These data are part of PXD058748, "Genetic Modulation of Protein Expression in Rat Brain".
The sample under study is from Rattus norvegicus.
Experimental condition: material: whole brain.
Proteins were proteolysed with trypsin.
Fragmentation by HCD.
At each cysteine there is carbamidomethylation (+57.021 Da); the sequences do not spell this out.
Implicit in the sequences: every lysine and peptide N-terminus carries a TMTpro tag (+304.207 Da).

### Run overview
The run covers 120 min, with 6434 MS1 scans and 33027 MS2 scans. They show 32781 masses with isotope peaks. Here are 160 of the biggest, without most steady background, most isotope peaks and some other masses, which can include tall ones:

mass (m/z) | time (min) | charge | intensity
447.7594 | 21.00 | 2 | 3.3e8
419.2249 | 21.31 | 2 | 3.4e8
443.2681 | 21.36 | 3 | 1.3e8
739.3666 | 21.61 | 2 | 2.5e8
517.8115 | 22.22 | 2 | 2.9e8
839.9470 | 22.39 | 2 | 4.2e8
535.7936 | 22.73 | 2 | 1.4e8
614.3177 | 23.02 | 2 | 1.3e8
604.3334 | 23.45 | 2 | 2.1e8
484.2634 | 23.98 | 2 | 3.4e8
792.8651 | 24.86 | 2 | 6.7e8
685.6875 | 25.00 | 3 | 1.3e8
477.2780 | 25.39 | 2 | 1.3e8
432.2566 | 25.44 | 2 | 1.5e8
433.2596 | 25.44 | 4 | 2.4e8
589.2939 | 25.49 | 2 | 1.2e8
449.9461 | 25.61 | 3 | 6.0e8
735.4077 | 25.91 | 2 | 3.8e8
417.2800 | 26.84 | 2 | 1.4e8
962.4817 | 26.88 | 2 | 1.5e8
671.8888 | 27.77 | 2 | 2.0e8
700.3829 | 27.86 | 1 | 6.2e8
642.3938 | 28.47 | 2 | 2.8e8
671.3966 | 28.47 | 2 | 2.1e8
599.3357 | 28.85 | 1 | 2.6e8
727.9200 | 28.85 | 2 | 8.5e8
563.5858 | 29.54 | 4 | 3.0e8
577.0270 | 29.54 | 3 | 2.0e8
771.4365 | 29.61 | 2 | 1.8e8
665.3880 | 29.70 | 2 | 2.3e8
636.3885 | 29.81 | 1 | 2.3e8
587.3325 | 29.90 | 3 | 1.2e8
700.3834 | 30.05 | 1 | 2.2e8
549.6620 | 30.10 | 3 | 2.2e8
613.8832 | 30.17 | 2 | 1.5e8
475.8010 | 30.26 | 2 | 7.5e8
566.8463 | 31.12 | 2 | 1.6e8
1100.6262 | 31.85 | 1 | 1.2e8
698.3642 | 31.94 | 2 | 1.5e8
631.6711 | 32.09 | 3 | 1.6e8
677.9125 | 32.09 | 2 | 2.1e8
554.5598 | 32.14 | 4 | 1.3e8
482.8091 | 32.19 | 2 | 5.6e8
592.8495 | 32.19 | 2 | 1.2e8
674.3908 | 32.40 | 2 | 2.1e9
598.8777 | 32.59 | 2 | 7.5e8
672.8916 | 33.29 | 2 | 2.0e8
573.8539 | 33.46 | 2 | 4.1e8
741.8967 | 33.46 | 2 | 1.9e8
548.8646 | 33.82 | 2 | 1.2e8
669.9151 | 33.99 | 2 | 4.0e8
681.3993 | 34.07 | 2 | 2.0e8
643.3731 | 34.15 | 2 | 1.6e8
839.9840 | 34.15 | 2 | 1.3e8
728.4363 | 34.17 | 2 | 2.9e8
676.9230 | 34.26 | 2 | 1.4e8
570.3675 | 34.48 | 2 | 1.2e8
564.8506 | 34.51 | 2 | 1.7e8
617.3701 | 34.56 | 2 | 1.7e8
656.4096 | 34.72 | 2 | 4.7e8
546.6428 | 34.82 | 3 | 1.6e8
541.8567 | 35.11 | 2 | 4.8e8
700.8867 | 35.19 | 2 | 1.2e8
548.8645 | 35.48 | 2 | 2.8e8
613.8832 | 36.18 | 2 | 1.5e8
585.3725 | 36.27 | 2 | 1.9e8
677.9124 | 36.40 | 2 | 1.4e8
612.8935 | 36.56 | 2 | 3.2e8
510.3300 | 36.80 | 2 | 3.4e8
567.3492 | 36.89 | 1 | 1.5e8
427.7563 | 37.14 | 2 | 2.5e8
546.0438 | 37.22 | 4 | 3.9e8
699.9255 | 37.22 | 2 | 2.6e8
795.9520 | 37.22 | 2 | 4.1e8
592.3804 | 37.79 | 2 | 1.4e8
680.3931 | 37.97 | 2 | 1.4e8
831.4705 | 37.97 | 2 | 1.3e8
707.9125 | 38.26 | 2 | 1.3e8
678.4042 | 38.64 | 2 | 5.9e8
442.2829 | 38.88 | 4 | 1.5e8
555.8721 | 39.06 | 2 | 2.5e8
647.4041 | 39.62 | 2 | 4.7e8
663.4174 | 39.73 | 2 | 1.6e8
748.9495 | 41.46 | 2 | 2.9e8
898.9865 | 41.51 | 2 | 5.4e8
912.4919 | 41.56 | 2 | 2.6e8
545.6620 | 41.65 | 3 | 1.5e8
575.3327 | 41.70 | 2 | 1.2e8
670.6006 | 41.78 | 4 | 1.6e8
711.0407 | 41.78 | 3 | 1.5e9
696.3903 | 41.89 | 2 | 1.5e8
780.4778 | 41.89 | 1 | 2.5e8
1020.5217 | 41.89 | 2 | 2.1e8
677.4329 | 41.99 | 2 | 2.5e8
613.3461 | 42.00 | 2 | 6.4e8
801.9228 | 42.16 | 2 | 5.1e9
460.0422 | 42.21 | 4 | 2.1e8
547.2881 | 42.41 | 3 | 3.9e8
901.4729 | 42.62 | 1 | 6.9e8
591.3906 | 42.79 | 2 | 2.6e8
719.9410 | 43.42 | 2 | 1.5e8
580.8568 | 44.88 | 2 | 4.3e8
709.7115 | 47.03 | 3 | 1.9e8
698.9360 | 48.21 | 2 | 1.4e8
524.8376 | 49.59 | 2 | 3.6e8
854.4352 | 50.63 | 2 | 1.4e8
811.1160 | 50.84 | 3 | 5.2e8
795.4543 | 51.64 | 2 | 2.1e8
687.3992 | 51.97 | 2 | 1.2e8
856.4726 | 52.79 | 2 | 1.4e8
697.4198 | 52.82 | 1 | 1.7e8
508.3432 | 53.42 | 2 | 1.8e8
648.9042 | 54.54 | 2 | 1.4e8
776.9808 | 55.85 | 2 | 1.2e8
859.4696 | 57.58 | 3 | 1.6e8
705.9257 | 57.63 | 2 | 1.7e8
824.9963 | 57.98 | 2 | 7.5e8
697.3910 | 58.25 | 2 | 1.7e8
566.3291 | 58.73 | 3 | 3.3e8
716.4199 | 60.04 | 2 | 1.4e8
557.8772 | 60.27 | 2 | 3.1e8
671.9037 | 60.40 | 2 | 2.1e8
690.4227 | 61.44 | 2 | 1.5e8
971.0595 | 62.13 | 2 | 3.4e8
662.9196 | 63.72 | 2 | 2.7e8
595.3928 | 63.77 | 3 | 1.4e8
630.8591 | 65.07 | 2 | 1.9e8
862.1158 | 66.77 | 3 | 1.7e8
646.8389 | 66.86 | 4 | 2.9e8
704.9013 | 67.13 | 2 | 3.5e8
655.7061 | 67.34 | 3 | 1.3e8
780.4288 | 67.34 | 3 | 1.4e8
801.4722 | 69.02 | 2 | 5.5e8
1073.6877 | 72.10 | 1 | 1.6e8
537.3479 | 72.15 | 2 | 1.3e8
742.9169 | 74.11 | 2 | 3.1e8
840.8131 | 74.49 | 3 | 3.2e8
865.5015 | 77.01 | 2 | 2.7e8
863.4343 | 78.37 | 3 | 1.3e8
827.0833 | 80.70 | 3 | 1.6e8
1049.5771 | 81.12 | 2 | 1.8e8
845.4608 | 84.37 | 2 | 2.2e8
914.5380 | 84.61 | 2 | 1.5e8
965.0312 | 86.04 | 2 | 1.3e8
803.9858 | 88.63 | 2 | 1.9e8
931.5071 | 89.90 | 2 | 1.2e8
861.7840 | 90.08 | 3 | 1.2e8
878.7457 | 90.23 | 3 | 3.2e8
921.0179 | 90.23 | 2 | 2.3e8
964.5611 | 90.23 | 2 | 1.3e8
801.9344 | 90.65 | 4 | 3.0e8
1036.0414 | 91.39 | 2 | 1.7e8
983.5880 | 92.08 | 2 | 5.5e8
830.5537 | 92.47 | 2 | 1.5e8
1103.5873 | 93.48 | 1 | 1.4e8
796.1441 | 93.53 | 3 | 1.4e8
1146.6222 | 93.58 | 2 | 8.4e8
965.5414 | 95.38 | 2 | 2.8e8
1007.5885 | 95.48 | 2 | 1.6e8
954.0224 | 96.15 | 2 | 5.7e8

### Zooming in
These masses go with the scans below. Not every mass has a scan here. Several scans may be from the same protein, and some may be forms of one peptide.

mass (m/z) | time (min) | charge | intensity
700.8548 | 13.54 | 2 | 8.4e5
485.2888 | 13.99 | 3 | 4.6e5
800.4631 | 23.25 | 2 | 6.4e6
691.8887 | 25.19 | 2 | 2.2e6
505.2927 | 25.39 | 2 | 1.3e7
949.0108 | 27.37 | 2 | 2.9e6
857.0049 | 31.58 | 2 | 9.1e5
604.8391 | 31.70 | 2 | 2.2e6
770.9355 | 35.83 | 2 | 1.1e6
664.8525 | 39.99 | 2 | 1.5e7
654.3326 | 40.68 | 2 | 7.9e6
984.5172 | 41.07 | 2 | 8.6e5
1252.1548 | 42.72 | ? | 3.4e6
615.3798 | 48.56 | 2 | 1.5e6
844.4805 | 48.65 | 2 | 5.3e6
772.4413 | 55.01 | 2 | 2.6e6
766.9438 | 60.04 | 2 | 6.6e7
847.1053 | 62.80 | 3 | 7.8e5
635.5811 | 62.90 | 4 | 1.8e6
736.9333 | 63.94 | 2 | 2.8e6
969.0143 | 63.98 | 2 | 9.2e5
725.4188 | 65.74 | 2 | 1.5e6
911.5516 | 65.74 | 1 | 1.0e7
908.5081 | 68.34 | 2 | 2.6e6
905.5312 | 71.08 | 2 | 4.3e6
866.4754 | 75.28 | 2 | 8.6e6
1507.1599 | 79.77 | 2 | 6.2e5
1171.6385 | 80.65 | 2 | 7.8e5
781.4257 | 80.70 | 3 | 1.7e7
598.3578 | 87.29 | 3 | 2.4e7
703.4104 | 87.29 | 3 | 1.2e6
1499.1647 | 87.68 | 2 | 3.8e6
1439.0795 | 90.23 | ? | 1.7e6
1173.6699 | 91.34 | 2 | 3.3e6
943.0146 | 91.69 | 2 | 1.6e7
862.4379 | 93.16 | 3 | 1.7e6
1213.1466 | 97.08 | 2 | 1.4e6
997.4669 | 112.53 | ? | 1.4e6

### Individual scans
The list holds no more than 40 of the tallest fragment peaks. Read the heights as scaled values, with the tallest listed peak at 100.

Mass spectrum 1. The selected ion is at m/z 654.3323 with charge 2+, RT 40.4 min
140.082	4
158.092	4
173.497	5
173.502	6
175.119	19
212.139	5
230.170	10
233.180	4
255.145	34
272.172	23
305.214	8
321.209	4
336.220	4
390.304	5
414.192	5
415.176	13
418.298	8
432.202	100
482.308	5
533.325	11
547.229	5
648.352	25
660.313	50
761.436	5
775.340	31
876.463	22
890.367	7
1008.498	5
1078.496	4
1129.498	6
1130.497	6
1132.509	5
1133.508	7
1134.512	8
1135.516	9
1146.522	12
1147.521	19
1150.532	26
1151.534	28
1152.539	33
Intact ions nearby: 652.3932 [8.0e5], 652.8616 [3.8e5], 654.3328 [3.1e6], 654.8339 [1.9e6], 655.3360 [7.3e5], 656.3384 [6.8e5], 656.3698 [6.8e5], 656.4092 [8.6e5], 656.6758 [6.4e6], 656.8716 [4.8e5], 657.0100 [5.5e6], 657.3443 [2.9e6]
Putative peptide: LDDLDCPR (99%)
Source protein: Intercellular adhesion molecule 5 (Icam5, D4A435)
Ion assignments:
m/z 158.092: y1-NH3
m/z 175.119: y1
m/z 255.145: y2-NH3
m/z 272.172: y2
m/z 305.214: tag ion
m/z 390.304: a1
m/z 414.192: y3-H2O
m/z 415.176: y3-NH3
m/z 418.298: b1
m/z 432.202: y3
m/z 533.325: b2
m/z 547.229: y4
m/z 648.352: b3
m/z 660.313: y5
m/z 761.436: b4
m/z 775.340: y6
m/z 876.463: b5
m/z 890.367: y7

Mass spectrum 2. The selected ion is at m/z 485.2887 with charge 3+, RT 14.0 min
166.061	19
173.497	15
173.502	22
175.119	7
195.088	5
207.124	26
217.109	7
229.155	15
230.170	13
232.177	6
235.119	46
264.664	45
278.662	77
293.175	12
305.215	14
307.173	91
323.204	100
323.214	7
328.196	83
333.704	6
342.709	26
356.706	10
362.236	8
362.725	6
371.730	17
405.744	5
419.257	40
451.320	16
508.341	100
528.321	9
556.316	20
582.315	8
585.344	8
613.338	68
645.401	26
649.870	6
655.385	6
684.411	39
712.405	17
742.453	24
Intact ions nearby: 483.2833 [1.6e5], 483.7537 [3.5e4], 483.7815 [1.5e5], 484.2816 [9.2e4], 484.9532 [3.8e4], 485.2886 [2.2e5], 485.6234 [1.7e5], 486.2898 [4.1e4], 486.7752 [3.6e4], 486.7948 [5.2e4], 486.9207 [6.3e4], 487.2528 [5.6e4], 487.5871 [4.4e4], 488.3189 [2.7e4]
Putative peptide: GGHGVPHGK (99%)
Source protein: Centrosomal protein 170 (Cep170, A0A0G2K315)
Ion assignments:
m/z 195.088: GH internal
m/z 207.124: PH-CO internal
m/z 235.119: PH internal
m/z 278.662: b3^2
m/z 305.215: tag ion
m/z 307.173: b4^2
m/z 323.204: y3^2
m/z 356.706: b5^2
m/z 362.236: b1
m/z 371.730: y4^2
m/z 419.257: b2
m/z 451.320: y1
m/z 508.341: y2
m/z 528.321: a3
m/z 556.316: b3
m/z 585.344: a4
m/z 613.338: b4
m/z 645.401: y3
m/z 684.411: a5
m/z 712.405: b5
m/z 742.453: y4

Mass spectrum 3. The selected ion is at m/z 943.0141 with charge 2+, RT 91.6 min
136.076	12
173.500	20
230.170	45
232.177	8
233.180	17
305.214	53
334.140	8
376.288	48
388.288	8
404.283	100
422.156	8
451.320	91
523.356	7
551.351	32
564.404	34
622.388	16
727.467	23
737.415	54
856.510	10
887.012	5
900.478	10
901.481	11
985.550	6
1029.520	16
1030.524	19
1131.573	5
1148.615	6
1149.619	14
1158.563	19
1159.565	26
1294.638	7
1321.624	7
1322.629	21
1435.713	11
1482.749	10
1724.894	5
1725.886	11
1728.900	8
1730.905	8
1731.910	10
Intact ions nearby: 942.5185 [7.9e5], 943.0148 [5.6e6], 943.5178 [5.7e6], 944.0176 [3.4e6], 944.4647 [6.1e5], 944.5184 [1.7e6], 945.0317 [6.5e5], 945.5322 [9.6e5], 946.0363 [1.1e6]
Putative peptide: VFADYEEYIK (99%)
Source protein: Glycogen phosphorylase, muscle form (Pygm, P09812)
Ion assignments:
m/z 136.076: immonium Y
m/z 305.214: tag ion
m/z 334.140: FAD internal
m/z 376.288: a1
m/z 404.283: b1
m/z 422.156: YEE internal
m/z 451.320: y1
m/z 523.356: a2
m/z 551.351: b2
m/z 564.404: y2
m/z 622.388: b3
m/z 727.467: y3
m/z 737.415: b4
m/z 856.510: y4
m/z 900.478: b5
m/z 901.481: b5+i
m/z 985.550: y5
m/z 1029.520: b6
m/z 1030.524: b6+i
m/z 1148.615: y6
m/z 1158.563: b7
m/z 1159.565: b7+i
m/z 1321.624: b8

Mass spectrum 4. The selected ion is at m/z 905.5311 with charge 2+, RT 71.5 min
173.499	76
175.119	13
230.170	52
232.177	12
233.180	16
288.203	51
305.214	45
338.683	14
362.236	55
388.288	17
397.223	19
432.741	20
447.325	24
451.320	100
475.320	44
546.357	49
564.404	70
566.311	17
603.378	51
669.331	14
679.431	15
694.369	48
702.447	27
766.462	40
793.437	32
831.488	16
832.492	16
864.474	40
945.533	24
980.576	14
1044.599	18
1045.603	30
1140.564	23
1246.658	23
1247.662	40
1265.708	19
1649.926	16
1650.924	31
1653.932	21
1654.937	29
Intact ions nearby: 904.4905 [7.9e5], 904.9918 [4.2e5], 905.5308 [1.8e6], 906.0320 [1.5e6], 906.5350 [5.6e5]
Putative peptide: GLAGVENVSDLK (99%)
Source protein: Glycogen phosphorylase, muscle form (Pygm, P09812)
Ion assignments:
m/z 305.214: tag ion
m/z 362.236: b1
m/z 447.325: a2
m/z 451.320: y1
m/z 475.320: b2
m/z 546.357: b3
m/z 564.404: y2
m/z 603.378: b4
m/z 679.431: y3
m/z 702.447: b5
m/z 766.462: y4
m/z 831.488: b6
m/z 832.492: b6+i
m/z 945.533: b7
m/z 1044.599: b8
m/z 1246.658: b10

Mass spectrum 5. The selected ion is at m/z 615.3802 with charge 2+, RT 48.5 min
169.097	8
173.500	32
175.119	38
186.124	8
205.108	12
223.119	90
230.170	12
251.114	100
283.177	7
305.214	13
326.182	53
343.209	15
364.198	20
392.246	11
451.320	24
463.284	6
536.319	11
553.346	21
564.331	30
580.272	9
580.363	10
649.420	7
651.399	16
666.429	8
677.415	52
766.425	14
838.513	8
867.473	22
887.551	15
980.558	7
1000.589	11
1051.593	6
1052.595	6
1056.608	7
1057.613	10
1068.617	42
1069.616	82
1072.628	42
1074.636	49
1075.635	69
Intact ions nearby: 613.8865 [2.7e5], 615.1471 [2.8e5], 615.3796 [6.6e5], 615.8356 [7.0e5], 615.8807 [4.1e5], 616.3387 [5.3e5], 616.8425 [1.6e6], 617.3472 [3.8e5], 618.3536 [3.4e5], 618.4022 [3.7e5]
Putative peptide: SATLPLPAR (99%)
Source protein: RCG57450 (rCG_57450, A6JH59)
Ion assignments:
m/z 175.119: y1
m/z 305.214: tag ion
m/z 326.182: y3-NH3
m/z 343.209: y3
m/z 392.246: b1
m/z 463.284: b2
m/z 536.319: y5-NH3
m/z 553.346: y5
m/z 564.331: b3
m/z 649.420: a4
m/z 666.429: y6
m/z 677.415: b4
m/z 838.513: y8
m/z 887.551: b6

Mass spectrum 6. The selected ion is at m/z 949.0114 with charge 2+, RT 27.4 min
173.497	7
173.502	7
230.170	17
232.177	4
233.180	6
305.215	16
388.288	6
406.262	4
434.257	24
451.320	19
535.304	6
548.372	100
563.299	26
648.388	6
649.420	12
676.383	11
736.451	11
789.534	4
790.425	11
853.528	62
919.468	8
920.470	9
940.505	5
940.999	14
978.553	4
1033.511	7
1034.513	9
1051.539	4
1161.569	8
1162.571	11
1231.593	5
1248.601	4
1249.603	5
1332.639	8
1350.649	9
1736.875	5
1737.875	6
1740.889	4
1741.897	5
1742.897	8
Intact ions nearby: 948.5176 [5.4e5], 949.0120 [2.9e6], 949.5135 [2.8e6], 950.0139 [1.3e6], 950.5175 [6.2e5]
Putative peptide: EELNENQSTPK (99%)
Source protein: Serine/threonine-protein kinase TAO1 (Taok1, O88664)
Ion assignments:
m/z 305.215: tag ion
m/z 406.262: a1
m/z 434.257: b1
m/z 451.320: y1
m/z 535.304: a2
m/z 548.372: y2
m/z 563.299: b2
m/z 648.388: a3
m/z 649.420: y3
m/z 676.383: b3
m/z 736.451: y4
m/z 790.425: b4
m/z 919.468: b5
m/z 920.470: b5+i
m/z 940.505: precursor-NH3^2
m/z 978.553: y6
m/z 1033.511: b6
m/z 1161.569: b7
m/z 1162.571: b7+i
m/z 1248.601: b8
m/z 1249.603: b8+i

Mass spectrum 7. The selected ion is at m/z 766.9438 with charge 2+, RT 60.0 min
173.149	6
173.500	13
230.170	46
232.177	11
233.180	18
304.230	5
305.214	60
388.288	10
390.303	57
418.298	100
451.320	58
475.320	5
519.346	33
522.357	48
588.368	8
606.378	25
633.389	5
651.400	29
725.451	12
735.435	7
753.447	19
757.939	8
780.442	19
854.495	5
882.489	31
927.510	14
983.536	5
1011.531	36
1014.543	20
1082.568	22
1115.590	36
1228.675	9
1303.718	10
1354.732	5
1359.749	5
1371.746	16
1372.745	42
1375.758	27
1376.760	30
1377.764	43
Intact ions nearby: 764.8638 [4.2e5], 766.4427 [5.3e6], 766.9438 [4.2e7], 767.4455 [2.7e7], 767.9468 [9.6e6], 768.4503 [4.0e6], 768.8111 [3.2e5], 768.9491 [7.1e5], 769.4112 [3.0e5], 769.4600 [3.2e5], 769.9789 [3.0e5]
Putative peptide: ITSFEEAK (99%)
Source protein: Protein phosphatase 3 catalytic subunit alpha (Ppp3ca, P63329)
Ion assignments:
m/z 305.214: tag ion
m/z 390.303: a1
m/z 418.298: b1
m/z 451.320: y1
m/z 519.346: b2
m/z 522.357: y2
m/z 588.368: b3-H2O
m/z 606.378: b3
m/z 633.389: y3-H2O
m/z 651.400: y3
m/z 725.451: a4
m/z 735.435: b4-H2O
m/z 753.447: b4
m/z 757.939: precursor-H2O^2
m/z 780.442: y4
m/z 854.495: a5
m/z 882.489: b5
m/z 927.510: y5
m/z 983.536: a6
m/z 1011.531: b6
m/z 1014.543: y6
m/z 1082.568: b7
m/z 1115.590: y7

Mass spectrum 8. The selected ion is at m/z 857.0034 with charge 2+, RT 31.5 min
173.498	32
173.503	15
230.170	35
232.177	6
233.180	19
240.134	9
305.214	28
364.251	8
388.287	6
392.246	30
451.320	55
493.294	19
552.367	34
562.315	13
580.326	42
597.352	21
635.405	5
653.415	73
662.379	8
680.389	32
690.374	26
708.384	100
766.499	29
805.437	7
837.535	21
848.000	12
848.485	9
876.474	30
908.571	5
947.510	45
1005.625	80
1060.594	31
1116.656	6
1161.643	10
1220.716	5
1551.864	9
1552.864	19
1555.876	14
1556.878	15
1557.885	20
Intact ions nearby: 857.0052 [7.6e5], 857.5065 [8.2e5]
Putative peptide: STSQPAAITTK (99%)
Source protein: SMEK homolog 1 (Ppp4r3a, A0A8I6AS21)
Ion assignments:
m/z 240.134: PAA internal
m/z 305.214: tag ion
m/z 364.251: a1
m/z 392.246: b1
m/z 451.320: y1
m/z 493.294: b2
m/z 552.367: y2
m/z 562.315: b3-H2O
m/z 580.326: b3
m/z 635.405: y3-H2O
m/z 653.415: y3
m/z 680.389: a4
m/z 690.374: b4-H2O
m/z 708.384: b4
m/z 766.499: y4
m/z 805.437: b5
m/z 837.535: y5
m/z 848.000: precursor-H2O^2
m/z 848.485: precursor-NH3^2
m/z 876.474: b6
m/z 908.571: y6
m/z 947.510: b7
m/z 1005.625: y7
m/z 1060.594: b8
m/z 1116.656: y8-NH3
m/z 1161.643: b9
m/z 1220.716: y9

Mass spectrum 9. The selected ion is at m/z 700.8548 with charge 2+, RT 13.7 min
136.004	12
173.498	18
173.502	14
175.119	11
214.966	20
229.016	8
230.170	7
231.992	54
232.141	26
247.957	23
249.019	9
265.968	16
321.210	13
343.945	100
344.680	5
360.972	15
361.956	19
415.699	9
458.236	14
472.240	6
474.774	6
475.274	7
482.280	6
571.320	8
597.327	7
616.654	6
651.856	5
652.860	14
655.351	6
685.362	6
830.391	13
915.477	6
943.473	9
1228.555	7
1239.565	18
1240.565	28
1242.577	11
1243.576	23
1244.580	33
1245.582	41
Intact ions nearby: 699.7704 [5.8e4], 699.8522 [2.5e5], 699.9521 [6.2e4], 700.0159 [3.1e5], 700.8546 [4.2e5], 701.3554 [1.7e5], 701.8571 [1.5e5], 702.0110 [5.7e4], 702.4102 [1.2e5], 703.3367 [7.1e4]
Putative peptide: NCHNLPEGR (99%)
Source protein: Scrapie-responsive protein 1 (Scrg1, Q9Z0K6)
Ion assignments:
m/z 175.119: y1
m/z 232.141: y2
m/z 415.699: b4^2
m/z 458.236: y4
m/z 472.240: b5^2
m/z 571.320: y5
m/z 685.362: y6
m/z 830.391: b4
m/z 915.477: a5
m/z 943.473: b5

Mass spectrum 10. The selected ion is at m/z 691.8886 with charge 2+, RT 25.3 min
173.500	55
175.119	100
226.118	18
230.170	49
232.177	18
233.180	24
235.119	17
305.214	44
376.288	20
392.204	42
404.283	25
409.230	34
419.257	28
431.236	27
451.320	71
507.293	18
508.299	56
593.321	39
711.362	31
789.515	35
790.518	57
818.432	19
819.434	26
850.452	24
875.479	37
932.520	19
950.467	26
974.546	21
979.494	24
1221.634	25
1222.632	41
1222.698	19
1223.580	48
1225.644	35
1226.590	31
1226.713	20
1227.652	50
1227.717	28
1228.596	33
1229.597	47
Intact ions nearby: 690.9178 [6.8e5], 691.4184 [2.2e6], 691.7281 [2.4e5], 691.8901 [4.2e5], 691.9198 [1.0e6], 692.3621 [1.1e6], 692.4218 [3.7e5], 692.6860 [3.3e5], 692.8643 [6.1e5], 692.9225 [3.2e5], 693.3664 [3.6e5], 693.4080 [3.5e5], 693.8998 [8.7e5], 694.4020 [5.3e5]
Putative peptide: VEAAAEVPHR (99%)
Source protein: Centrosomal protein 170 (Cep170, A0A0G2K315)
Ion assignments:
m/z 175.119: y1
m/z 305.214: tag ion
m/z 376.288: a1
m/z 392.204: y3-NH3
m/z 404.283: b1
m/z 409.230: y3
m/z 508.299: y4
m/z 850.452: y8
m/z 875.479: b6
m/z 974.546: b7
m/z 979.494: y9

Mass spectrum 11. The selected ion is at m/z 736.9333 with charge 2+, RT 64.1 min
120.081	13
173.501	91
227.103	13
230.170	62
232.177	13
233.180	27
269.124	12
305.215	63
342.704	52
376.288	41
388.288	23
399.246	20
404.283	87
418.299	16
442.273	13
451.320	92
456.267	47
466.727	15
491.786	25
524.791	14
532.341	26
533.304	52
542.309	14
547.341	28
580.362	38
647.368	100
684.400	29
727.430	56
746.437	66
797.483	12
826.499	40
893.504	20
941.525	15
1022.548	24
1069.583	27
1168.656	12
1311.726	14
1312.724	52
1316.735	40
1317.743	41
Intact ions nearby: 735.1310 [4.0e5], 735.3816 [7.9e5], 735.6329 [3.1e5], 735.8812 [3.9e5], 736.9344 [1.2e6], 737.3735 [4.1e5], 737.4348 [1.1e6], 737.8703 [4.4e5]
Putative peptide: VQDVFEK (99%)
Source protein: Voltage-dependent calcium channel subunit alpha-2/delta-2 (Cacna2d2, Q8CFG6)
Ion assignments:
m/z 120.081: immonium F
m/z 305.215: tag ion
m/z 376.288: a1
m/z 404.283: b1
m/z 451.320: y1
m/z 532.341: b2
m/z 580.362: y2
m/z 647.368: b3
m/z 727.430: y3
m/z 746.437: b4
m/z 826.499: y4
m/z 893.504: b5
m/z 941.525: y5
m/z 1022.548: b6
m/z 1069.583: y6

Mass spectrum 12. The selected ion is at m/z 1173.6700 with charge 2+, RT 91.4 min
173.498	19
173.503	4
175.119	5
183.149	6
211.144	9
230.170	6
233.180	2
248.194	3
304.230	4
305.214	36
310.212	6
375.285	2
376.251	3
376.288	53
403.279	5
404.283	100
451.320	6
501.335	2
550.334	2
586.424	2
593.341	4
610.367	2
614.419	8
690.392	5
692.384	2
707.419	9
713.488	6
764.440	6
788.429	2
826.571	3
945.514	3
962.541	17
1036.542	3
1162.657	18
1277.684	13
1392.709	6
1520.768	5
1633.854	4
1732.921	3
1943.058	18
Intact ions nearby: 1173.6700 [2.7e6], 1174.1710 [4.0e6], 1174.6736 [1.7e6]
Putative peptide: VPIVIQDDSLPTGPPPQIR (99%)
Source protein: SUZ RNA-binding domain-containing (Szrd1, Q5XIA2)
Ion assignments:
m/z 175.119: y1
m/z 183.149: PI-CO internal
m/z 211.144: PI internal
m/z 305.214: tag ion
m/z 310.212: PIV internal
m/z 376.288: a1
m/z 404.283: b1
m/z 501.335: b2
m/z 586.424: a3
m/z 593.341: y5-NH3
m/z 610.367: y5
m/z 614.419: b3
m/z 690.392: y6-NH3
m/z 707.419: y6
m/z 713.488: b4
m/z 764.440: y7
m/z 826.571: b5
m/z 945.514: y9-NH3
m/z 962.541: y9
m/z 1162.657: y11
m/z 1277.684: y12
m/z 1392.709: y13
m/z 1520.768: y14
m/z 1633.854: y15
m/z 1732.921: y16
m/z 1943.058: y18

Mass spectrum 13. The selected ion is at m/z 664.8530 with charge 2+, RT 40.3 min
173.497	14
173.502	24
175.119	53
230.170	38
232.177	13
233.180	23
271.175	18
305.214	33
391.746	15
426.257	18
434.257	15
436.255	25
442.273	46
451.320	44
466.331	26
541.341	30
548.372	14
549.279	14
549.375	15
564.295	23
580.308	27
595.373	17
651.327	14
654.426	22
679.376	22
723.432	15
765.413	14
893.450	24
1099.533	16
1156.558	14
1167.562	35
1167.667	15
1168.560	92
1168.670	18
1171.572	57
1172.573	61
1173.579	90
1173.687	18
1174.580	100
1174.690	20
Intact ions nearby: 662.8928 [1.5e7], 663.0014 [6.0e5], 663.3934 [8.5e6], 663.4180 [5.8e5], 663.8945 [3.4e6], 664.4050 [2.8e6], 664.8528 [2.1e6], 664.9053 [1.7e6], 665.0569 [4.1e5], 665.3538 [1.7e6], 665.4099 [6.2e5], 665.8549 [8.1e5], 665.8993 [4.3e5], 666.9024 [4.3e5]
Putative peptide: MSGVTTCLR (99%)
Source protein: Tubulin beta-5 chain (Tubb5, P69897) (or a close relative)
Ion assignments:
m/z 175.119: y1
m/z 271.175: y2-NH3
m/z 305.214: tag ion
m/z 436.255: b1
m/z 549.279: y4
m/z 580.308: b3
m/z 679.376: b4
m/z 893.450: y8

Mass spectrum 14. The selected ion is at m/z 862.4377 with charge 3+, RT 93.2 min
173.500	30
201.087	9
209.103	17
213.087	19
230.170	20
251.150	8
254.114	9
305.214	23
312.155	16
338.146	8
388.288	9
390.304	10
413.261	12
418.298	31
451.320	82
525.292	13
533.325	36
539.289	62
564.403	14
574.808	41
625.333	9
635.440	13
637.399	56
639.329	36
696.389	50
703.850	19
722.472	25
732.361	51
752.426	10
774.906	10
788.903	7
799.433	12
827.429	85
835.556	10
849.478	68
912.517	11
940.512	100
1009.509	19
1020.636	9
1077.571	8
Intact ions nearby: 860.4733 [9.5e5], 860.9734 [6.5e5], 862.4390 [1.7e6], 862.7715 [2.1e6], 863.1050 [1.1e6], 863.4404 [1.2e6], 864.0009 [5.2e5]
Putative peptide: IDYMLHAEEGLCPDWK (99%)
Source protein: Sphingomyelin phosphodiesterase 3 (Smpd3, O35049)
Ion assignments:
m/z 201.087: AE internal
m/z 209.103: HA internal
m/z 213.087: PD internal
m/z 251.150: LH internal
m/z 305.214: tag ion
m/z 338.146: HAE internal
m/z 390.304: a1
m/z 418.298: b1
m/z 451.320: y1
m/z 533.325: b2
m/z 539.289: b6^2
m/z 574.808: b7^2
m/z 637.399: y2
m/z 639.329: b8^2
m/z 696.389: b3
m/z 703.850: b9^2
m/z 732.361: b10^2
m/z 752.426: y3
m/z 788.903: b11^2
m/z 799.433: a4
m/z 827.429: b4
m/z 849.478: y4
m/z 912.517: a5
m/z 940.512: b5
m/z 1009.509: y5
m/z 1077.571: b6

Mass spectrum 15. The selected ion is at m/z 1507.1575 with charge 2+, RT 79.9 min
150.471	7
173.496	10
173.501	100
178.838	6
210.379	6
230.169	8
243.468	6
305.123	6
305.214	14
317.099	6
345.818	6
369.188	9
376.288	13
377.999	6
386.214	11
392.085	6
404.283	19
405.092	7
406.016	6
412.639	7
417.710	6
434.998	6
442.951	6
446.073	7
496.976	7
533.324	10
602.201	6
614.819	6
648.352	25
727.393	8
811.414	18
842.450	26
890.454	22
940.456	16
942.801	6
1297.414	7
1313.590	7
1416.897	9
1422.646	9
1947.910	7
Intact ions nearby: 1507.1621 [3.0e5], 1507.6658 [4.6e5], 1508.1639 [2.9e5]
Putative peptide: VEDYEPYPDDGM(ox)GYGDYPMLPNR (90%)
Source protein: NADH dehydrogenase [ubiquinone] 1 beta subcomplex subunit 8, mitochondrial (Ndufb8, B2RYS8)
Ion assignments:
m/z 305.214: tag ion
m/z 369.188: y3-NH3
m/z 376.288: a1
m/z 386.214: y3
m/z 404.283: b1
m/z 533.324: b2
m/z 648.352: b3
m/z 727.393: y6
m/z 811.414: b4
m/z 890.454: y7
m/z 940.456: b5
m/z 1422.646: y13-CH4SO

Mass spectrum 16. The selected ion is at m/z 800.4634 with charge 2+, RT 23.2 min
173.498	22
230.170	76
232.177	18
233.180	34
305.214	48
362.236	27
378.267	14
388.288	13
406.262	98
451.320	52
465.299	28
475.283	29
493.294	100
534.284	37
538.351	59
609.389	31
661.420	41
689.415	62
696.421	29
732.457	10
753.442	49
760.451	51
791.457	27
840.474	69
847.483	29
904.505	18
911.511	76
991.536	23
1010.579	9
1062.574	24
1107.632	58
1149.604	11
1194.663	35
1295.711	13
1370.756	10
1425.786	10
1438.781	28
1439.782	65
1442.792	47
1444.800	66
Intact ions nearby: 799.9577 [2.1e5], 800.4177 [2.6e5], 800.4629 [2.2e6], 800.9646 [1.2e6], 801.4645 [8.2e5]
Putative peptide: TSPVASGSASK (99%)
Source protein: Centrosomal protein 170 (Cep170, A0A0G2K315)
Ion assignments:
m/z 305.214: tag ion
m/z 378.267: a1
m/z 406.262: b1
m/z 451.320: y1
m/z 465.299: a2
m/z 475.283: b2-H2O
m/z 493.294: b2
m/z 538.351: y2
m/z 609.389: y3
m/z 661.420: a4
m/z 689.415: b4
m/z 696.421: y4
m/z 732.457: a5
m/z 753.442: y5
m/z 760.451: b5
m/z 791.457: precursor-H2O^2
m/z 840.474: y6
m/z 847.483: b6
m/z 904.505: b7
m/z 911.511: y7
m/z 991.536: b8
m/z 1010.579: y8
m/z 1062.574: b9
m/z 1107.632: y9
m/z 1149.604: b10
m/z 1194.663: y10

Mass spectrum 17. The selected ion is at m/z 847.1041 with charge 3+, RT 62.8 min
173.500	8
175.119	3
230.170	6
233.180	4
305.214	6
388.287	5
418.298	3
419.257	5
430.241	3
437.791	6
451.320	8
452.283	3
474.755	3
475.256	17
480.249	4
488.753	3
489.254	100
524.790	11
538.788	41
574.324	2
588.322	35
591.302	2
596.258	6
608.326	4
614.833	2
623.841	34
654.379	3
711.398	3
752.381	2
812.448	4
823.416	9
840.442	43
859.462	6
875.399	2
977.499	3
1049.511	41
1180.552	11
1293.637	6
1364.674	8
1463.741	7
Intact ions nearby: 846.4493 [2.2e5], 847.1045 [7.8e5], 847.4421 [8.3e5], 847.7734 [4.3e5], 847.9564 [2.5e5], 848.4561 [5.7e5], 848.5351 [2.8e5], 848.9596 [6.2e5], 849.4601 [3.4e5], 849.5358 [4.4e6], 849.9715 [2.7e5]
Putative peptide: TFTGEHVVALMPEAGSPQHAR (99%)
Source protein: Ganglioside-induced differentiation-associated protein 1-like 1 (Gdap1l1, B4F774)
Ion assignments:
m/z 175.119: y1
m/z 305.214: tag ion
m/z 480.249: b6-H2O^2
m/z 489.254: b6^2
m/z 538.788: b7^2
m/z 588.322: b8^2
m/z 591.302: y5-NH3
m/z 608.326: y5
m/z 614.833: b9-H2O^2
m/z 623.841: b9^2
m/z 654.379: b3
m/z 711.398: b4
m/z 752.381: y7
m/z 812.448: a5
m/z 823.416: y8
m/z 840.442: b5
m/z 977.499: b6
m/z 1049.511: y10
m/z 1180.552: y11
m/z 1293.637: y12
m/z 1364.674: y13
m/z 1463.741: y14

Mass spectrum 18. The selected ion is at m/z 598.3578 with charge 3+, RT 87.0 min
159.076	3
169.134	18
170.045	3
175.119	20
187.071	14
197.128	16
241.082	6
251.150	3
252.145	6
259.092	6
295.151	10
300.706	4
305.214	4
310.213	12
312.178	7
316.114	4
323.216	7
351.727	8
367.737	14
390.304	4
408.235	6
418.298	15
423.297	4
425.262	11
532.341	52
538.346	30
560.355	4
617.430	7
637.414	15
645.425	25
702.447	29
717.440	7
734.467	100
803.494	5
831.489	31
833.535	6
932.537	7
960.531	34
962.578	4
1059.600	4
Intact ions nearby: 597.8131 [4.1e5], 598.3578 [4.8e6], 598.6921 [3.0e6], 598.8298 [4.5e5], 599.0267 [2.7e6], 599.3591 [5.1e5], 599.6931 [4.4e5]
Putative peptide: LNLGEEVPVIIHR (99%)
Source protein: Ganglioside-induced differentiation-associated protein 1-like 1 (Gdap1l1, B4F774)
Ion assignments:
m/z 159.076: GE-CO internal
m/z 169.134: VP-CO internal
m/z 175.119: y1
m/z 187.071: GE internal
m/z 197.128: VP internal
m/z 241.082: EE-H2O internal
m/z 251.150: IH internal
m/z 259.092: EE internal
m/z 295.151: y2-NH3
m/z 305.214: tag ion
m/z 310.213: PVI internal
m/z 312.178: y2
m/z 316.114: GEE internal
m/z 367.737: y6^2
m/z 390.304: a1
m/z 408.235: y3-NH3
m/z 418.298: b1
m/z 423.297: PVII internal
m/z 425.262: y3
m/z 532.341: b2
m/z 538.346: y4
m/z 560.355: PVIIH internal
m/z 617.430: a3
m/z 637.414: y5
m/z 645.425: b3
m/z 702.447: b4
m/z 717.440: y6-NH3
m/z 734.467: y6
m/z 803.494: a5
m/z 831.489: b5
m/z 833.535: y7
m/z 932.537: a6
m/z 960.531: b6
m/z 962.578: y8
m/z 1059.600: b7

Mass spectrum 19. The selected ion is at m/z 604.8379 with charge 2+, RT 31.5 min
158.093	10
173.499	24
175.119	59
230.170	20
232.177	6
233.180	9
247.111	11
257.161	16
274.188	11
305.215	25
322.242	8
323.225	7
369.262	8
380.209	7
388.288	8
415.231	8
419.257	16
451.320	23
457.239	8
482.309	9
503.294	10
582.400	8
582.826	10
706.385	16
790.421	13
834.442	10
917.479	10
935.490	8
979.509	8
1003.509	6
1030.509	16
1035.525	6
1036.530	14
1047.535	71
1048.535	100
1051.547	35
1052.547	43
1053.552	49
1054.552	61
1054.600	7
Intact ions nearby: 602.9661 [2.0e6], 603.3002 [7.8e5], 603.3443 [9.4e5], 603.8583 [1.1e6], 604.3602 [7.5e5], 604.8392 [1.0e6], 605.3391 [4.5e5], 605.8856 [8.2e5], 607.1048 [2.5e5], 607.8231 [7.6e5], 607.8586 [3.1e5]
Putative peptide: NWTAGTVR (99%)
Source protein: Serine incorporator 5 (Serinc5, Q63175)
Ion assignments:
m/z 158.093: y1-NH3
m/z 175.119: y1
m/z 257.161: y2-NH3
m/z 274.188: y2
m/z 305.215: tag ion
m/z 415.231: y4-NH3
m/z 419.257: b1
m/z 503.294: y5
m/z 706.385: b3
m/z 790.421: y7
m/z 834.442: b5
m/z 917.479: b6-H2O
m/z 935.490: b6

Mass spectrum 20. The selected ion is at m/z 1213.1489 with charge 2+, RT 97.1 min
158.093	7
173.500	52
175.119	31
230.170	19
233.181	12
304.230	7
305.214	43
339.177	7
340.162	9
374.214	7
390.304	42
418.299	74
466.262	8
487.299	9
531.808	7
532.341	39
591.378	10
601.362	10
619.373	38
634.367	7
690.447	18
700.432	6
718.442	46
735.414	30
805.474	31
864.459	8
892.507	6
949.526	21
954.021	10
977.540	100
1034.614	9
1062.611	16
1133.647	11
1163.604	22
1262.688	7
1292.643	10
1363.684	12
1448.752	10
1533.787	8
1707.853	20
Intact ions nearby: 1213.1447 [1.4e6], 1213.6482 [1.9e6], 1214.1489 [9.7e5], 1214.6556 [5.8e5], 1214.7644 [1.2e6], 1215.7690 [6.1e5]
Putative peptide: INSVSSGLAEADLETFLQAR (99%)
Source protein: Citramalyl-CoA lyase, mitochondrial (Clybl, Q5I0K3)
Ion assignments:
m/z 158.093: y1-NH3
m/z 175.119: y1
m/z 305.214: tag ion
m/z 374.214: y3
m/z 390.304: a1
m/z 418.299: b1
m/z 487.299: y4
m/z 532.341: b2
m/z 591.378: a3
m/z 601.362: b3-H2O
m/z 619.373: b3
m/z 634.367: y5
m/z 690.447: a4
m/z 700.432: b4-H2O
m/z 718.442: b4
m/z 735.414: y6
m/z 805.474: b5
m/z 864.459: y7
m/z 892.507: b6
m/z 949.526: b7
m/z 977.540: y8
m/z 1034.614: a8
m/z 1062.611: b8
m/z 1133.647: b9
m/z 1163.604: y10
m/z 1262.688: b10
m/z 1292.643: y11
m/z 1363.684: y12
m/z 1448.752: b12
m/z 1533.787: y14
m/z 1707.853: y16

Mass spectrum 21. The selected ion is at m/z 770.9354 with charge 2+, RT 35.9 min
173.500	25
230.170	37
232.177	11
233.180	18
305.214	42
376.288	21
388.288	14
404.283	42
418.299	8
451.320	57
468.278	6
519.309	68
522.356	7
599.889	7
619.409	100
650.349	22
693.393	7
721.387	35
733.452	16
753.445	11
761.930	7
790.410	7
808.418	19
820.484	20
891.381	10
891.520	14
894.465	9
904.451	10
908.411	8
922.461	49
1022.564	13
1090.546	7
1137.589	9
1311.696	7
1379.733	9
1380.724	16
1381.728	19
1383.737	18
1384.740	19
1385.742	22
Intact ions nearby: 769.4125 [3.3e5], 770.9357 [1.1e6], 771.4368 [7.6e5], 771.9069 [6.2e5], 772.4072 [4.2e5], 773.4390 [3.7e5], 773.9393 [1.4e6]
Putative peptide: VDMASNPAK (99%)
Source protein: Tenascin (Tnc, A0A8I6ARC1)
Ion assignments:
m/z 305.214: tag ion
m/z 376.288: a1
m/z 404.283: b1
m/z 451.320: y1
m/z 519.309: b2
m/z 522.356: y2
m/z 619.409: y3
m/z 650.349: b3
m/z 693.393: a4
m/z 721.387: b4
m/z 733.452: y4
m/z 761.930: precursor-H2O^2
m/z 790.410: b5-H2O
m/z 808.418: b5
m/z 820.484: y5
m/z 891.520: y6
m/z 894.465: a6
m/z 904.451: b6-H2O
m/z 922.461: b6
m/z 1022.564: y7
m/z 1090.546: b8
m/z 1137.589: y8

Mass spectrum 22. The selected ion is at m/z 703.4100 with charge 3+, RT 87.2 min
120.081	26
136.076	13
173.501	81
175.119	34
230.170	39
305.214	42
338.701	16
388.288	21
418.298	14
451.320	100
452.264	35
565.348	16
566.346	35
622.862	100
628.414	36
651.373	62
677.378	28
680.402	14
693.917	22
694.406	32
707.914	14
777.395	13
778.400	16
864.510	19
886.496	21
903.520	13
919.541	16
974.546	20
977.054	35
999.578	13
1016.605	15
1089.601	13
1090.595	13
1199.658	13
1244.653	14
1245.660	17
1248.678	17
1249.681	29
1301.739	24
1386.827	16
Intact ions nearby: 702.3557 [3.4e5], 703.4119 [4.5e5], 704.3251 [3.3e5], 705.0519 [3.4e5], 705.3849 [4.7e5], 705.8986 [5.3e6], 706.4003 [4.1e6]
Putative peptide: IRAEELLDGIQDK (99%)
Source protein: N-acetylneuraminate lyase (Npl, Q66H59)
Ion assignments:
m/z 305.214: tag ion
m/z 338.701: y3-H2O^2
m/z 418.298: b1
m/z 451.320: y1
m/z 452.264: b5^2
m/z 565.348: b7^2
m/z 566.346: y2
m/z 622.862: b8^2
m/z 628.414: b3-NH3
m/z 651.373: b9^2
m/z 677.378: y3-NH3
m/z 694.406: y3
m/z 707.914: b10^2
m/z 864.510: y5
m/z 886.496: b5-NH3
m/z 903.520: b5
m/z 999.578: b6-NH3
m/z 1016.605: b6
m/z 1301.739: b9

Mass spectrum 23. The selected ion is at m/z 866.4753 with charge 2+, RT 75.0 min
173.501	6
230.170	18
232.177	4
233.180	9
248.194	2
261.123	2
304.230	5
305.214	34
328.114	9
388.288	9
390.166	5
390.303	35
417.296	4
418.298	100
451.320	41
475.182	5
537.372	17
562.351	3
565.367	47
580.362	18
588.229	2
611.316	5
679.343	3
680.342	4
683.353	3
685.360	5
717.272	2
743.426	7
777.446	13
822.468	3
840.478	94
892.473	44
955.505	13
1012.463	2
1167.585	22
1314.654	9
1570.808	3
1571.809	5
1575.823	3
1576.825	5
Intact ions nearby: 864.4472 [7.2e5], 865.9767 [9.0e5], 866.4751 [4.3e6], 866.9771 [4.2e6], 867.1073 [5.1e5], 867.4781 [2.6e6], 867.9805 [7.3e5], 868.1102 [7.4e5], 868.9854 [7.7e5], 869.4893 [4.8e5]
Putative peptide: LFPDDPYEK (99%)
Source protein: Glutathione S-transferase omega (Gsto1, A6JHR8)
Ion assignments:
m/z 261.123: PY internal
m/z 305.214: tag ion
m/z 328.114: PDD internal
m/z 390.166: PYE internal
m/z 390.303: a1
m/z 418.298: b1
m/z 451.320: y1
m/z 475.182: FPDD internal
m/z 537.372: a2
m/z 562.351: y2-H2O
m/z 565.367: b2
m/z 580.362: y2
m/z 588.229: PDDPY internal
m/z 717.272: PDDPYE internal
m/z 743.426: y3
m/z 777.446: b4
m/z 822.468: y4-H2O
m/z 840.478: y4
m/z 892.473: b5
m/z 955.505: y5
m/z 1167.585: y7
m/z 1314.654: y8

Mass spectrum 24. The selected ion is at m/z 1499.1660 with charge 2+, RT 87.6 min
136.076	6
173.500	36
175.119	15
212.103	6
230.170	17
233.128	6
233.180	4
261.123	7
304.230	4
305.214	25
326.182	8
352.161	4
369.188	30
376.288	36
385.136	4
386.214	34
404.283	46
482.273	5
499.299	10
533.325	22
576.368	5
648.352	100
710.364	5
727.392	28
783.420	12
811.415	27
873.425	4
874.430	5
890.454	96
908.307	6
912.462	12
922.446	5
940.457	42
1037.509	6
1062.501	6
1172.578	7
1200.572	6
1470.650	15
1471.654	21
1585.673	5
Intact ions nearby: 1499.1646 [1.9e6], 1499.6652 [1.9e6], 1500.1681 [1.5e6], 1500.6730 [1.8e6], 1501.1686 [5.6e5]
Against scan 15, the neutral mass is about 15.98 Da lighter. Recurring here: scan 15's b1, b2, b3, b4, b5, y3, y6 and y7.
Putative peptide: VEDYEPYPDDGMGYGDYPMLPNR (99%)
Source protein: NADH dehydrogenase [ubiquinone] 1 beta subcomplex subunit 8, mitochondrial (Ndufb8, B2RYS8)
Ion assignments:
m/z 136.076: immonium Y
m/z 175.119: y1
m/z 212.103: PN internal
m/z 233.128: PY-CO internal
m/z 261.123: PY internal
m/z 305.214: tag ion
m/z 369.188: y3-NH3
m/z 376.288: a1
m/z 385.136: PDDG internal
m/z 386.214: y3
m/z 404.283: b1
m/z 482.273: y4-NH3
m/z 499.299: y4
m/z 533.325: b2
m/z 648.352: b3
m/z 710.364: y6-NH3
m/z 727.392: y6
m/z 783.420: a4
m/z 811.415: b4
m/z 873.425: y7-NH3
m/z 890.454: y7
m/z 912.462: a5
m/z 922.446: b5-H2O
m/z 940.457: b5
m/z 1037.509: b6
m/z 1062.501: y9
m/z 1172.578: a7
m/z 1200.572: b7
m/z 1470.650: y13
m/z 1471.654: y13+i
m/z 1585.673: y14

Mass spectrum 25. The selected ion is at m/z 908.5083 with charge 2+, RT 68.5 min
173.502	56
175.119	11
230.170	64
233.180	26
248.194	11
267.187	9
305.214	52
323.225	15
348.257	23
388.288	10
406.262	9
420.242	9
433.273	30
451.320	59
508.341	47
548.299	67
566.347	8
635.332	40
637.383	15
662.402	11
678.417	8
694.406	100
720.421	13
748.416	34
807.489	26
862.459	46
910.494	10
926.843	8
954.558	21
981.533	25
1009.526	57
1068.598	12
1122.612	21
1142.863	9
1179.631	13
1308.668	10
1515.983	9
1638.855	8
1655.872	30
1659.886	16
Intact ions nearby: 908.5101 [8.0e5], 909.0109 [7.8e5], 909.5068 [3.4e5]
Putative peptide: QDSLNFIGEGK (99%)
Source protein: RUN domain-containing protein 3B (Rundc3b, Q3B7K9)
Ion assignments:
m/z 305.214: tag ion
m/z 433.273: b1
m/z 451.320: y1
m/z 508.341: y2
m/z 548.299: b2
m/z 635.332: b3
m/z 637.383: y3
m/z 694.406: y4
m/z 720.421: a4
m/z 748.416: b4
m/z 807.489: y5
m/z 862.459: b5
m/z 954.558: y6
m/z 981.533: a6
m/z 1009.526: b6
m/z 1068.598: y7
m/z 1122.612: b7
m/z 1179.631: b8
m/z 1308.668: b9

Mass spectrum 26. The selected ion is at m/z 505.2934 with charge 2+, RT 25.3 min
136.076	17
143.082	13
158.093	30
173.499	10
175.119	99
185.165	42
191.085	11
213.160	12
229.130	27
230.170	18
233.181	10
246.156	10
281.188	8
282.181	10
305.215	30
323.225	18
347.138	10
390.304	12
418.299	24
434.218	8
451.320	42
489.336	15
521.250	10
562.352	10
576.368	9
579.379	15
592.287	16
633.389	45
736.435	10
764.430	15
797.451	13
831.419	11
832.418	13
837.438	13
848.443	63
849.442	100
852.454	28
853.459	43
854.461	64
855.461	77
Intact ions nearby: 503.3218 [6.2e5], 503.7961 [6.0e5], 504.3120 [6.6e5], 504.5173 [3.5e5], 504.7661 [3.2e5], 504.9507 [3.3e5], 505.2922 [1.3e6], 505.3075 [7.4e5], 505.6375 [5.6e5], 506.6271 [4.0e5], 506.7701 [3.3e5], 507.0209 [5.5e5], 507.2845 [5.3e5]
Putative peptide: ALSGMAR (60%) or LASGMAR (20%)
The peaks leave doubt about the order of one residue pair.
Source protein: Neurobeachin-like 2 (Nbeal2, A0A8I6A0G8), if the peptide is right
Ion assignments (top candidate):
m/z 158.093: y1-NH3
m/z 175.119: y1
m/z 229.130: y2-NH3
m/z 246.156: y2
m/z 305.215: tag ion
m/z 347.138: SGMA internal
m/z 434.218: y4
m/z 489.336: b2
m/z 521.250: y5
m/z 576.368: b3
m/z 633.389: b4
m/z 736.435: a5
m/z 764.430: b5

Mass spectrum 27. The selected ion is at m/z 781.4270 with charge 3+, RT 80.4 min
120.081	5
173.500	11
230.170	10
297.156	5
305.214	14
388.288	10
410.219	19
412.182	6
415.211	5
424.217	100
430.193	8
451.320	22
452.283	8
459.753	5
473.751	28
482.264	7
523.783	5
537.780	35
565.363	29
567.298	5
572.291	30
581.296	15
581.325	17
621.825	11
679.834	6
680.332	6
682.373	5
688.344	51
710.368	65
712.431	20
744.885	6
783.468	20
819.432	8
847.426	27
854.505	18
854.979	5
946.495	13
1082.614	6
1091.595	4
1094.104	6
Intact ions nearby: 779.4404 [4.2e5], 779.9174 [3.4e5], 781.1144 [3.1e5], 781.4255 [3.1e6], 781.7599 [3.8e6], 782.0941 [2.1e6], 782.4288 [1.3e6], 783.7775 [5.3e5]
Putative peptide: FEEHVQSVDIAAFNK (99%)
Source protein: Isoform 2 of Elongation factor 1-delta (Eef1d, Q68FR9-2) (or a close relative)
Ion assignments:
m/z 120.081: immonium F
m/z 305.214: tag ion
m/z 415.211: b4-H2O^2
m/z 424.217: b4^2
m/z 430.193: QSVD internal
m/z 451.320: y1
m/z 452.283: b1
m/z 473.751: b5^2
m/z 537.780: b6^2
m/z 565.363: y2
m/z 572.291: b7-H2O^2
m/z 581.296: b7^2
m/z 581.325: b2
m/z 621.825: b8-H2O^2
m/z 679.834: b9-NH3^2
m/z 680.332: b9-NH3^2+i
m/z 682.373: a3
m/z 688.344: b9^2
m/z 710.368: b3
m/z 712.431: y3
m/z 744.885: b10^2
m/z 783.468: y4
m/z 819.432: a4
m/z 847.426: b4
m/z 854.505: y5
m/z 946.495: b5
m/z 1082.614: y7

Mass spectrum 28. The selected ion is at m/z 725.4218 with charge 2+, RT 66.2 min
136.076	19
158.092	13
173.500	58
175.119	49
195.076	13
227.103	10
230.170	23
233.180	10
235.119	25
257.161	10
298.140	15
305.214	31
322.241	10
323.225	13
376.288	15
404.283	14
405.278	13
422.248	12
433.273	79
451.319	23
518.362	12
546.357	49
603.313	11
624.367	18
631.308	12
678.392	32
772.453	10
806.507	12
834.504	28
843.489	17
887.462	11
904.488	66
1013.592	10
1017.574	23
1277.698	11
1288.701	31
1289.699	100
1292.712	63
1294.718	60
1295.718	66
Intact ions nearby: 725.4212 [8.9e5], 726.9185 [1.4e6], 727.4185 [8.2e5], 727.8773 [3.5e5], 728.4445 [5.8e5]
Putative peptide: QIPEALGYVR (99%)
Source protein: Tetratricopeptide repeat protein 7B (Ttc7b, A0A8I6A7F1)
Ion assignments:
m/z 136.076: immonium Y
m/z 158.092: y1-NH3
m/z 175.119: y1
m/z 257.161: y2-NH3
m/z 298.140: PEA internal
m/z 305.214: tag ion
m/z 405.278: a1
m/z 433.273: b1
m/z 518.362: a2
m/z 546.357: b2
m/z 631.308: PEALGY internal
m/z 678.392: y6
m/z 772.453: b4
m/z 843.489: b5
m/z 887.462: y8-NH3
m/z 904.488: y8
m/z 1013.592: b7
m/z 1017.574: y9

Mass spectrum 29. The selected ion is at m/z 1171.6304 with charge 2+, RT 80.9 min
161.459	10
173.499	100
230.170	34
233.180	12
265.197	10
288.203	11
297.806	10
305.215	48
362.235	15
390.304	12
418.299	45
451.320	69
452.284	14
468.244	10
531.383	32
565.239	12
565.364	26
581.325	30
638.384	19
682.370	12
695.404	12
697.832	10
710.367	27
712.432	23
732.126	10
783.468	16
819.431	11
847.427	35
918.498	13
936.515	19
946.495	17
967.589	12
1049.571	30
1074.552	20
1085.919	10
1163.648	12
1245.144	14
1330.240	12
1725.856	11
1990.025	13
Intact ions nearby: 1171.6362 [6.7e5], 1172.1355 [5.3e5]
Same neutral mass as scan 27, in a different charge state. Recurring here: that scan's b2, b3, b4, b5, y1, y2, y3 and y4.
Putative peptide: FEEHVQSVDIAAFNK (99%)
Source protein: Isoform 2 of Elongation factor 1-delta (Eef1d, Q68FR9-2) (or a close relative)
Ion assignments:
m/z 305.215: tag ion
m/z 451.320: y1
m/z 452.284: b1
m/z 565.364: y2
m/z 581.325: b2
m/z 682.370: a3
m/z 695.404: y3-NH3
m/z 710.367: b3
m/z 712.432: y3
m/z 783.468: y4
m/z 819.431: a4
m/z 847.427: b4
m/z 918.498: a5
m/z 946.495: b5
m/z 967.589: y6
m/z 1074.552: b6

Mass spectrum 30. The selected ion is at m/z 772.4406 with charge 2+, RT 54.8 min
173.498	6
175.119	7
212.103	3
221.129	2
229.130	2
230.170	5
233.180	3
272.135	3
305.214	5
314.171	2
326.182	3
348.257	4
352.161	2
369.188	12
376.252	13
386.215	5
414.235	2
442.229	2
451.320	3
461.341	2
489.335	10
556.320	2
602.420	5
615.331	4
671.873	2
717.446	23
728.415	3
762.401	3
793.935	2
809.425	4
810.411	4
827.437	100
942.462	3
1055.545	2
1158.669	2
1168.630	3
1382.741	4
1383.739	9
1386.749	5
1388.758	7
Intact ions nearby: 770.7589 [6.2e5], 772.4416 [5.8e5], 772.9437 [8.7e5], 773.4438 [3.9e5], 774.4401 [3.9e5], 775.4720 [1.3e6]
Putative peptide: ALIDPSSGLPNR (99%)
Source protein: Proteasome inhibitor PI31 subunit (Psmf1, Q5XIU5)
Ion assignments:
m/z 175.119: y1
m/z 212.103: PN internal
m/z 272.135: y2-NH3
m/z 305.214: tag ion
m/z 348.257: a1
m/z 369.188: y3-NH3
m/z 376.252: b1
m/z 386.215: y3
m/z 442.229: PSSGL internal
m/z 461.341: a2
m/z 489.335: b2
m/z 556.320: y5
m/z 602.420: b3
m/z 717.446: b4
m/z 809.425: y8-H2O
m/z 810.411: y8-NH3
m/z 827.437: y8
m/z 942.462: y9
m/z 1055.545: y10
m/z 1158.669: b9
m/z 1168.630: y11

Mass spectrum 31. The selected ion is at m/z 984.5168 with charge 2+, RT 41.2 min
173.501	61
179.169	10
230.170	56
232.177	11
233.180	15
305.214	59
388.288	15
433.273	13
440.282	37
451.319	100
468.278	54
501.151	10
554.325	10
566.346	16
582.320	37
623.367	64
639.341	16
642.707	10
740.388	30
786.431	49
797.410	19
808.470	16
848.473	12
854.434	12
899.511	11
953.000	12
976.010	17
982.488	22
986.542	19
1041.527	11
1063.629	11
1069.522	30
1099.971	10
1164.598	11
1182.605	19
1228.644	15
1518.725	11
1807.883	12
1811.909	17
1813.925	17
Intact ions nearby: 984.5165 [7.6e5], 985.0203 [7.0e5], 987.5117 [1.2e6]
Putative peptide: YNGTGGQSIYGDK (99%)
Source protein: E3 SUMO-protein ligase RanBP2 (Ranbp2, A0A8I5YC36)
Ion assignments:
m/z 305.214: tag ion
m/z 440.282: a1
m/z 451.319: y1
m/z 468.278: b1
m/z 554.325: a2
m/z 566.346: y2
m/z 582.320: b2
m/z 623.367: y3
m/z 639.341: b3
m/z 740.388: b4
m/z 786.431: y4
m/z 797.410: b5
m/z 854.434: b6
m/z 899.511: y5
m/z 976.010: precursor-NH3^2
m/z 982.488: b7
m/z 986.542: y6
m/z 1041.527: a8
m/z 1069.522: b8
m/z 1164.598: b9-H2O
m/z 1182.605: b9
m/z 1228.644: y9

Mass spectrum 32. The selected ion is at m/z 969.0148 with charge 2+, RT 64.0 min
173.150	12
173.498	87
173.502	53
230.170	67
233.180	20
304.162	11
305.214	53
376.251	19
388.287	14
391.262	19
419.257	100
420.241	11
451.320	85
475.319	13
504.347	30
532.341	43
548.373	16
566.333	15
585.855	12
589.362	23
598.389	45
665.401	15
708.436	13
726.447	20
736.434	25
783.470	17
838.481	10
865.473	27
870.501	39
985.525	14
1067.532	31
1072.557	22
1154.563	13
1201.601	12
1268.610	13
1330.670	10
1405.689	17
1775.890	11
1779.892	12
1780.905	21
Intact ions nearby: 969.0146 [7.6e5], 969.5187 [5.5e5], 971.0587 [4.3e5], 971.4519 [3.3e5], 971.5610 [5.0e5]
Putative peptide: NIGFESDSGGAFK (99%)
Source protein: Nuclear pore complex protein Nup50 (Nup50, O08587)
Ion assignments:
m/z 305.214: tag ion
m/z 391.262: a1
m/z 419.257: b1
m/z 451.320: y1
m/z 504.347: a2
m/z 532.341: b2
m/z 589.362: b3
m/z 598.389: y2
m/z 708.436: y4-H2O
m/z 726.447: y4
m/z 736.434: b4
m/z 783.470: y5
m/z 865.473: b5
m/z 870.501: y6
m/z 985.525: y7
m/z 1067.532: b7
m/z 1072.557: y8
m/z 1154.563: b8
m/z 1201.601: y9
m/z 1268.610: b10
m/z 1330.670: y10-H2O
m/z 1405.689: y11

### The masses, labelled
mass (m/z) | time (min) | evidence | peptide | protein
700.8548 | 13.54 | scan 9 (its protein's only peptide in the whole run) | NCHNLPEGR | Scrg1 (rests on one peptide)
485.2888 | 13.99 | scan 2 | GGHGVPHGK | Cep170
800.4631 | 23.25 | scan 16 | TSPVASGSASK | Cep170
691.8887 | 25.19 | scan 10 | VEAAAEVPHR | Cep170
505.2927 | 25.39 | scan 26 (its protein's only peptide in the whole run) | ALSGMAR (uncertain) | Nbeal2, if the peptide is right (rests on one peptide)
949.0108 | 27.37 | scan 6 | EELNENQSTPK | Taok1
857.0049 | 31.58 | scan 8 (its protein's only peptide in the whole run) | STSQPAAITTK | Ppp4r3a (rests on one peptide)
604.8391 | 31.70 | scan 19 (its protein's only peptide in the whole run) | NWTAGTVR | Serinc5 (rests on one peptide)
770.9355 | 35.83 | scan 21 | VDMASNPAK | Tnc
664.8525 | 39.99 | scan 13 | MSGVTTCLR | Tubb5 (or a close relative)
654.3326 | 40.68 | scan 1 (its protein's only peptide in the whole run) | LDDLDCPR | Icam5 (rests on one peptide)
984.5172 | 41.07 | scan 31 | YNGTGGQSIYGDK | Ranbp2
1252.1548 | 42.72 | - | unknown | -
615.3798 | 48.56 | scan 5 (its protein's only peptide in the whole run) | SATLPLPAR | RCG57450 (A6JH59) (rests on one peptide)
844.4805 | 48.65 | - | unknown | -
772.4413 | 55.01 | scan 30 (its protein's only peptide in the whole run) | ALIDPSSGLPNR | Psmf1 (rests on one peptide)
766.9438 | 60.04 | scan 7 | ITSFEEAK | Ppp3ca
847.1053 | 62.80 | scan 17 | TFTGEHVVALMPEAGSPQHAR | Gdap1l1
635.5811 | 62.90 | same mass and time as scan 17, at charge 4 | TFTGEHVVALMPEAGSPQHAR | Gdap1l1
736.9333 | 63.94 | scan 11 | VQDVFEK | Cacna2d2
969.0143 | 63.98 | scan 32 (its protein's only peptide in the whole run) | NIGFESDSGGAFK | Nup50 (rests on one peptide)
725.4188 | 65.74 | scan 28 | QIPEALGYVR | Ttc7b
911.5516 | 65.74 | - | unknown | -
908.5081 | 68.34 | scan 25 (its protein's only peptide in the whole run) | QDSLNFIGEGK | Rundc3b (rests on one peptide)
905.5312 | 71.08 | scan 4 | GLAGVENVSDLK | Pygm
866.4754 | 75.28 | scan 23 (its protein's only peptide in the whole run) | LFPDDPYEK | Gsto1 (rests on one peptide)
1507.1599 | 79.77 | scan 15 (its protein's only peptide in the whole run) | VEDYEPYPDDGM(ox)GYGDYPMLPNR | Ndufb8 (rests on one peptide)
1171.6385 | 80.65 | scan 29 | FEEHVQSVDIAAFNK | Eef1d (or a close relative)
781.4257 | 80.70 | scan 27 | FEEHVQSVDIAAFNK | Eef1d (or a close relative)
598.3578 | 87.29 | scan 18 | LNLGEEVPVIIHR | Gdap1l1
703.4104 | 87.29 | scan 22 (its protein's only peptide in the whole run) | IRAEELLDGIQDK | Npl (rests on one peptide)
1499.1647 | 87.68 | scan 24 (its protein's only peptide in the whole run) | VEDYEPYPDDGMGYGDYPMLPNR | Ndufb8 (rests on one peptide)
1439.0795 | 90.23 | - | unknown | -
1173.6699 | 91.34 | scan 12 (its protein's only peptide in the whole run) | VPIVIQDDSLPTGPPPQIR | Szrd1 (rests on one peptide)
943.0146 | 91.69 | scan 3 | VFADYEEYIK | Pygm
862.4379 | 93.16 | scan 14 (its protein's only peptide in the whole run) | IDYMLHAEEGLCPDWK | Smpd3 (rests on one peptide)
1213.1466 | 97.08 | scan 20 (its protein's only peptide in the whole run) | INSVSSGLAEADLETFLQAR | Clybl (rests on one peptide)
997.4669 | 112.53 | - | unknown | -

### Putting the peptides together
- Scans 2, 10 and 16: 3 peptides of Centrosomal protein 170 (Cep170, A0A0G2K315). These scans cover residues 143-152, 491-499 and 1130-1140 of its 1650 residues.
- Scans 3 and 4: 2 peptides of Glycogen phosphorylase, muscle form (Pygm, P09812). These scans cover residues 18-29 and 774-783 of its 842 residues.
- Scans 17 and 18: 2 peptides of Ganglioside-induced differentiation-associated protein 1-like 1 (Gdap1l1, B4F774). These scans cover residues 103-115 and 132-152 of its 377 residues.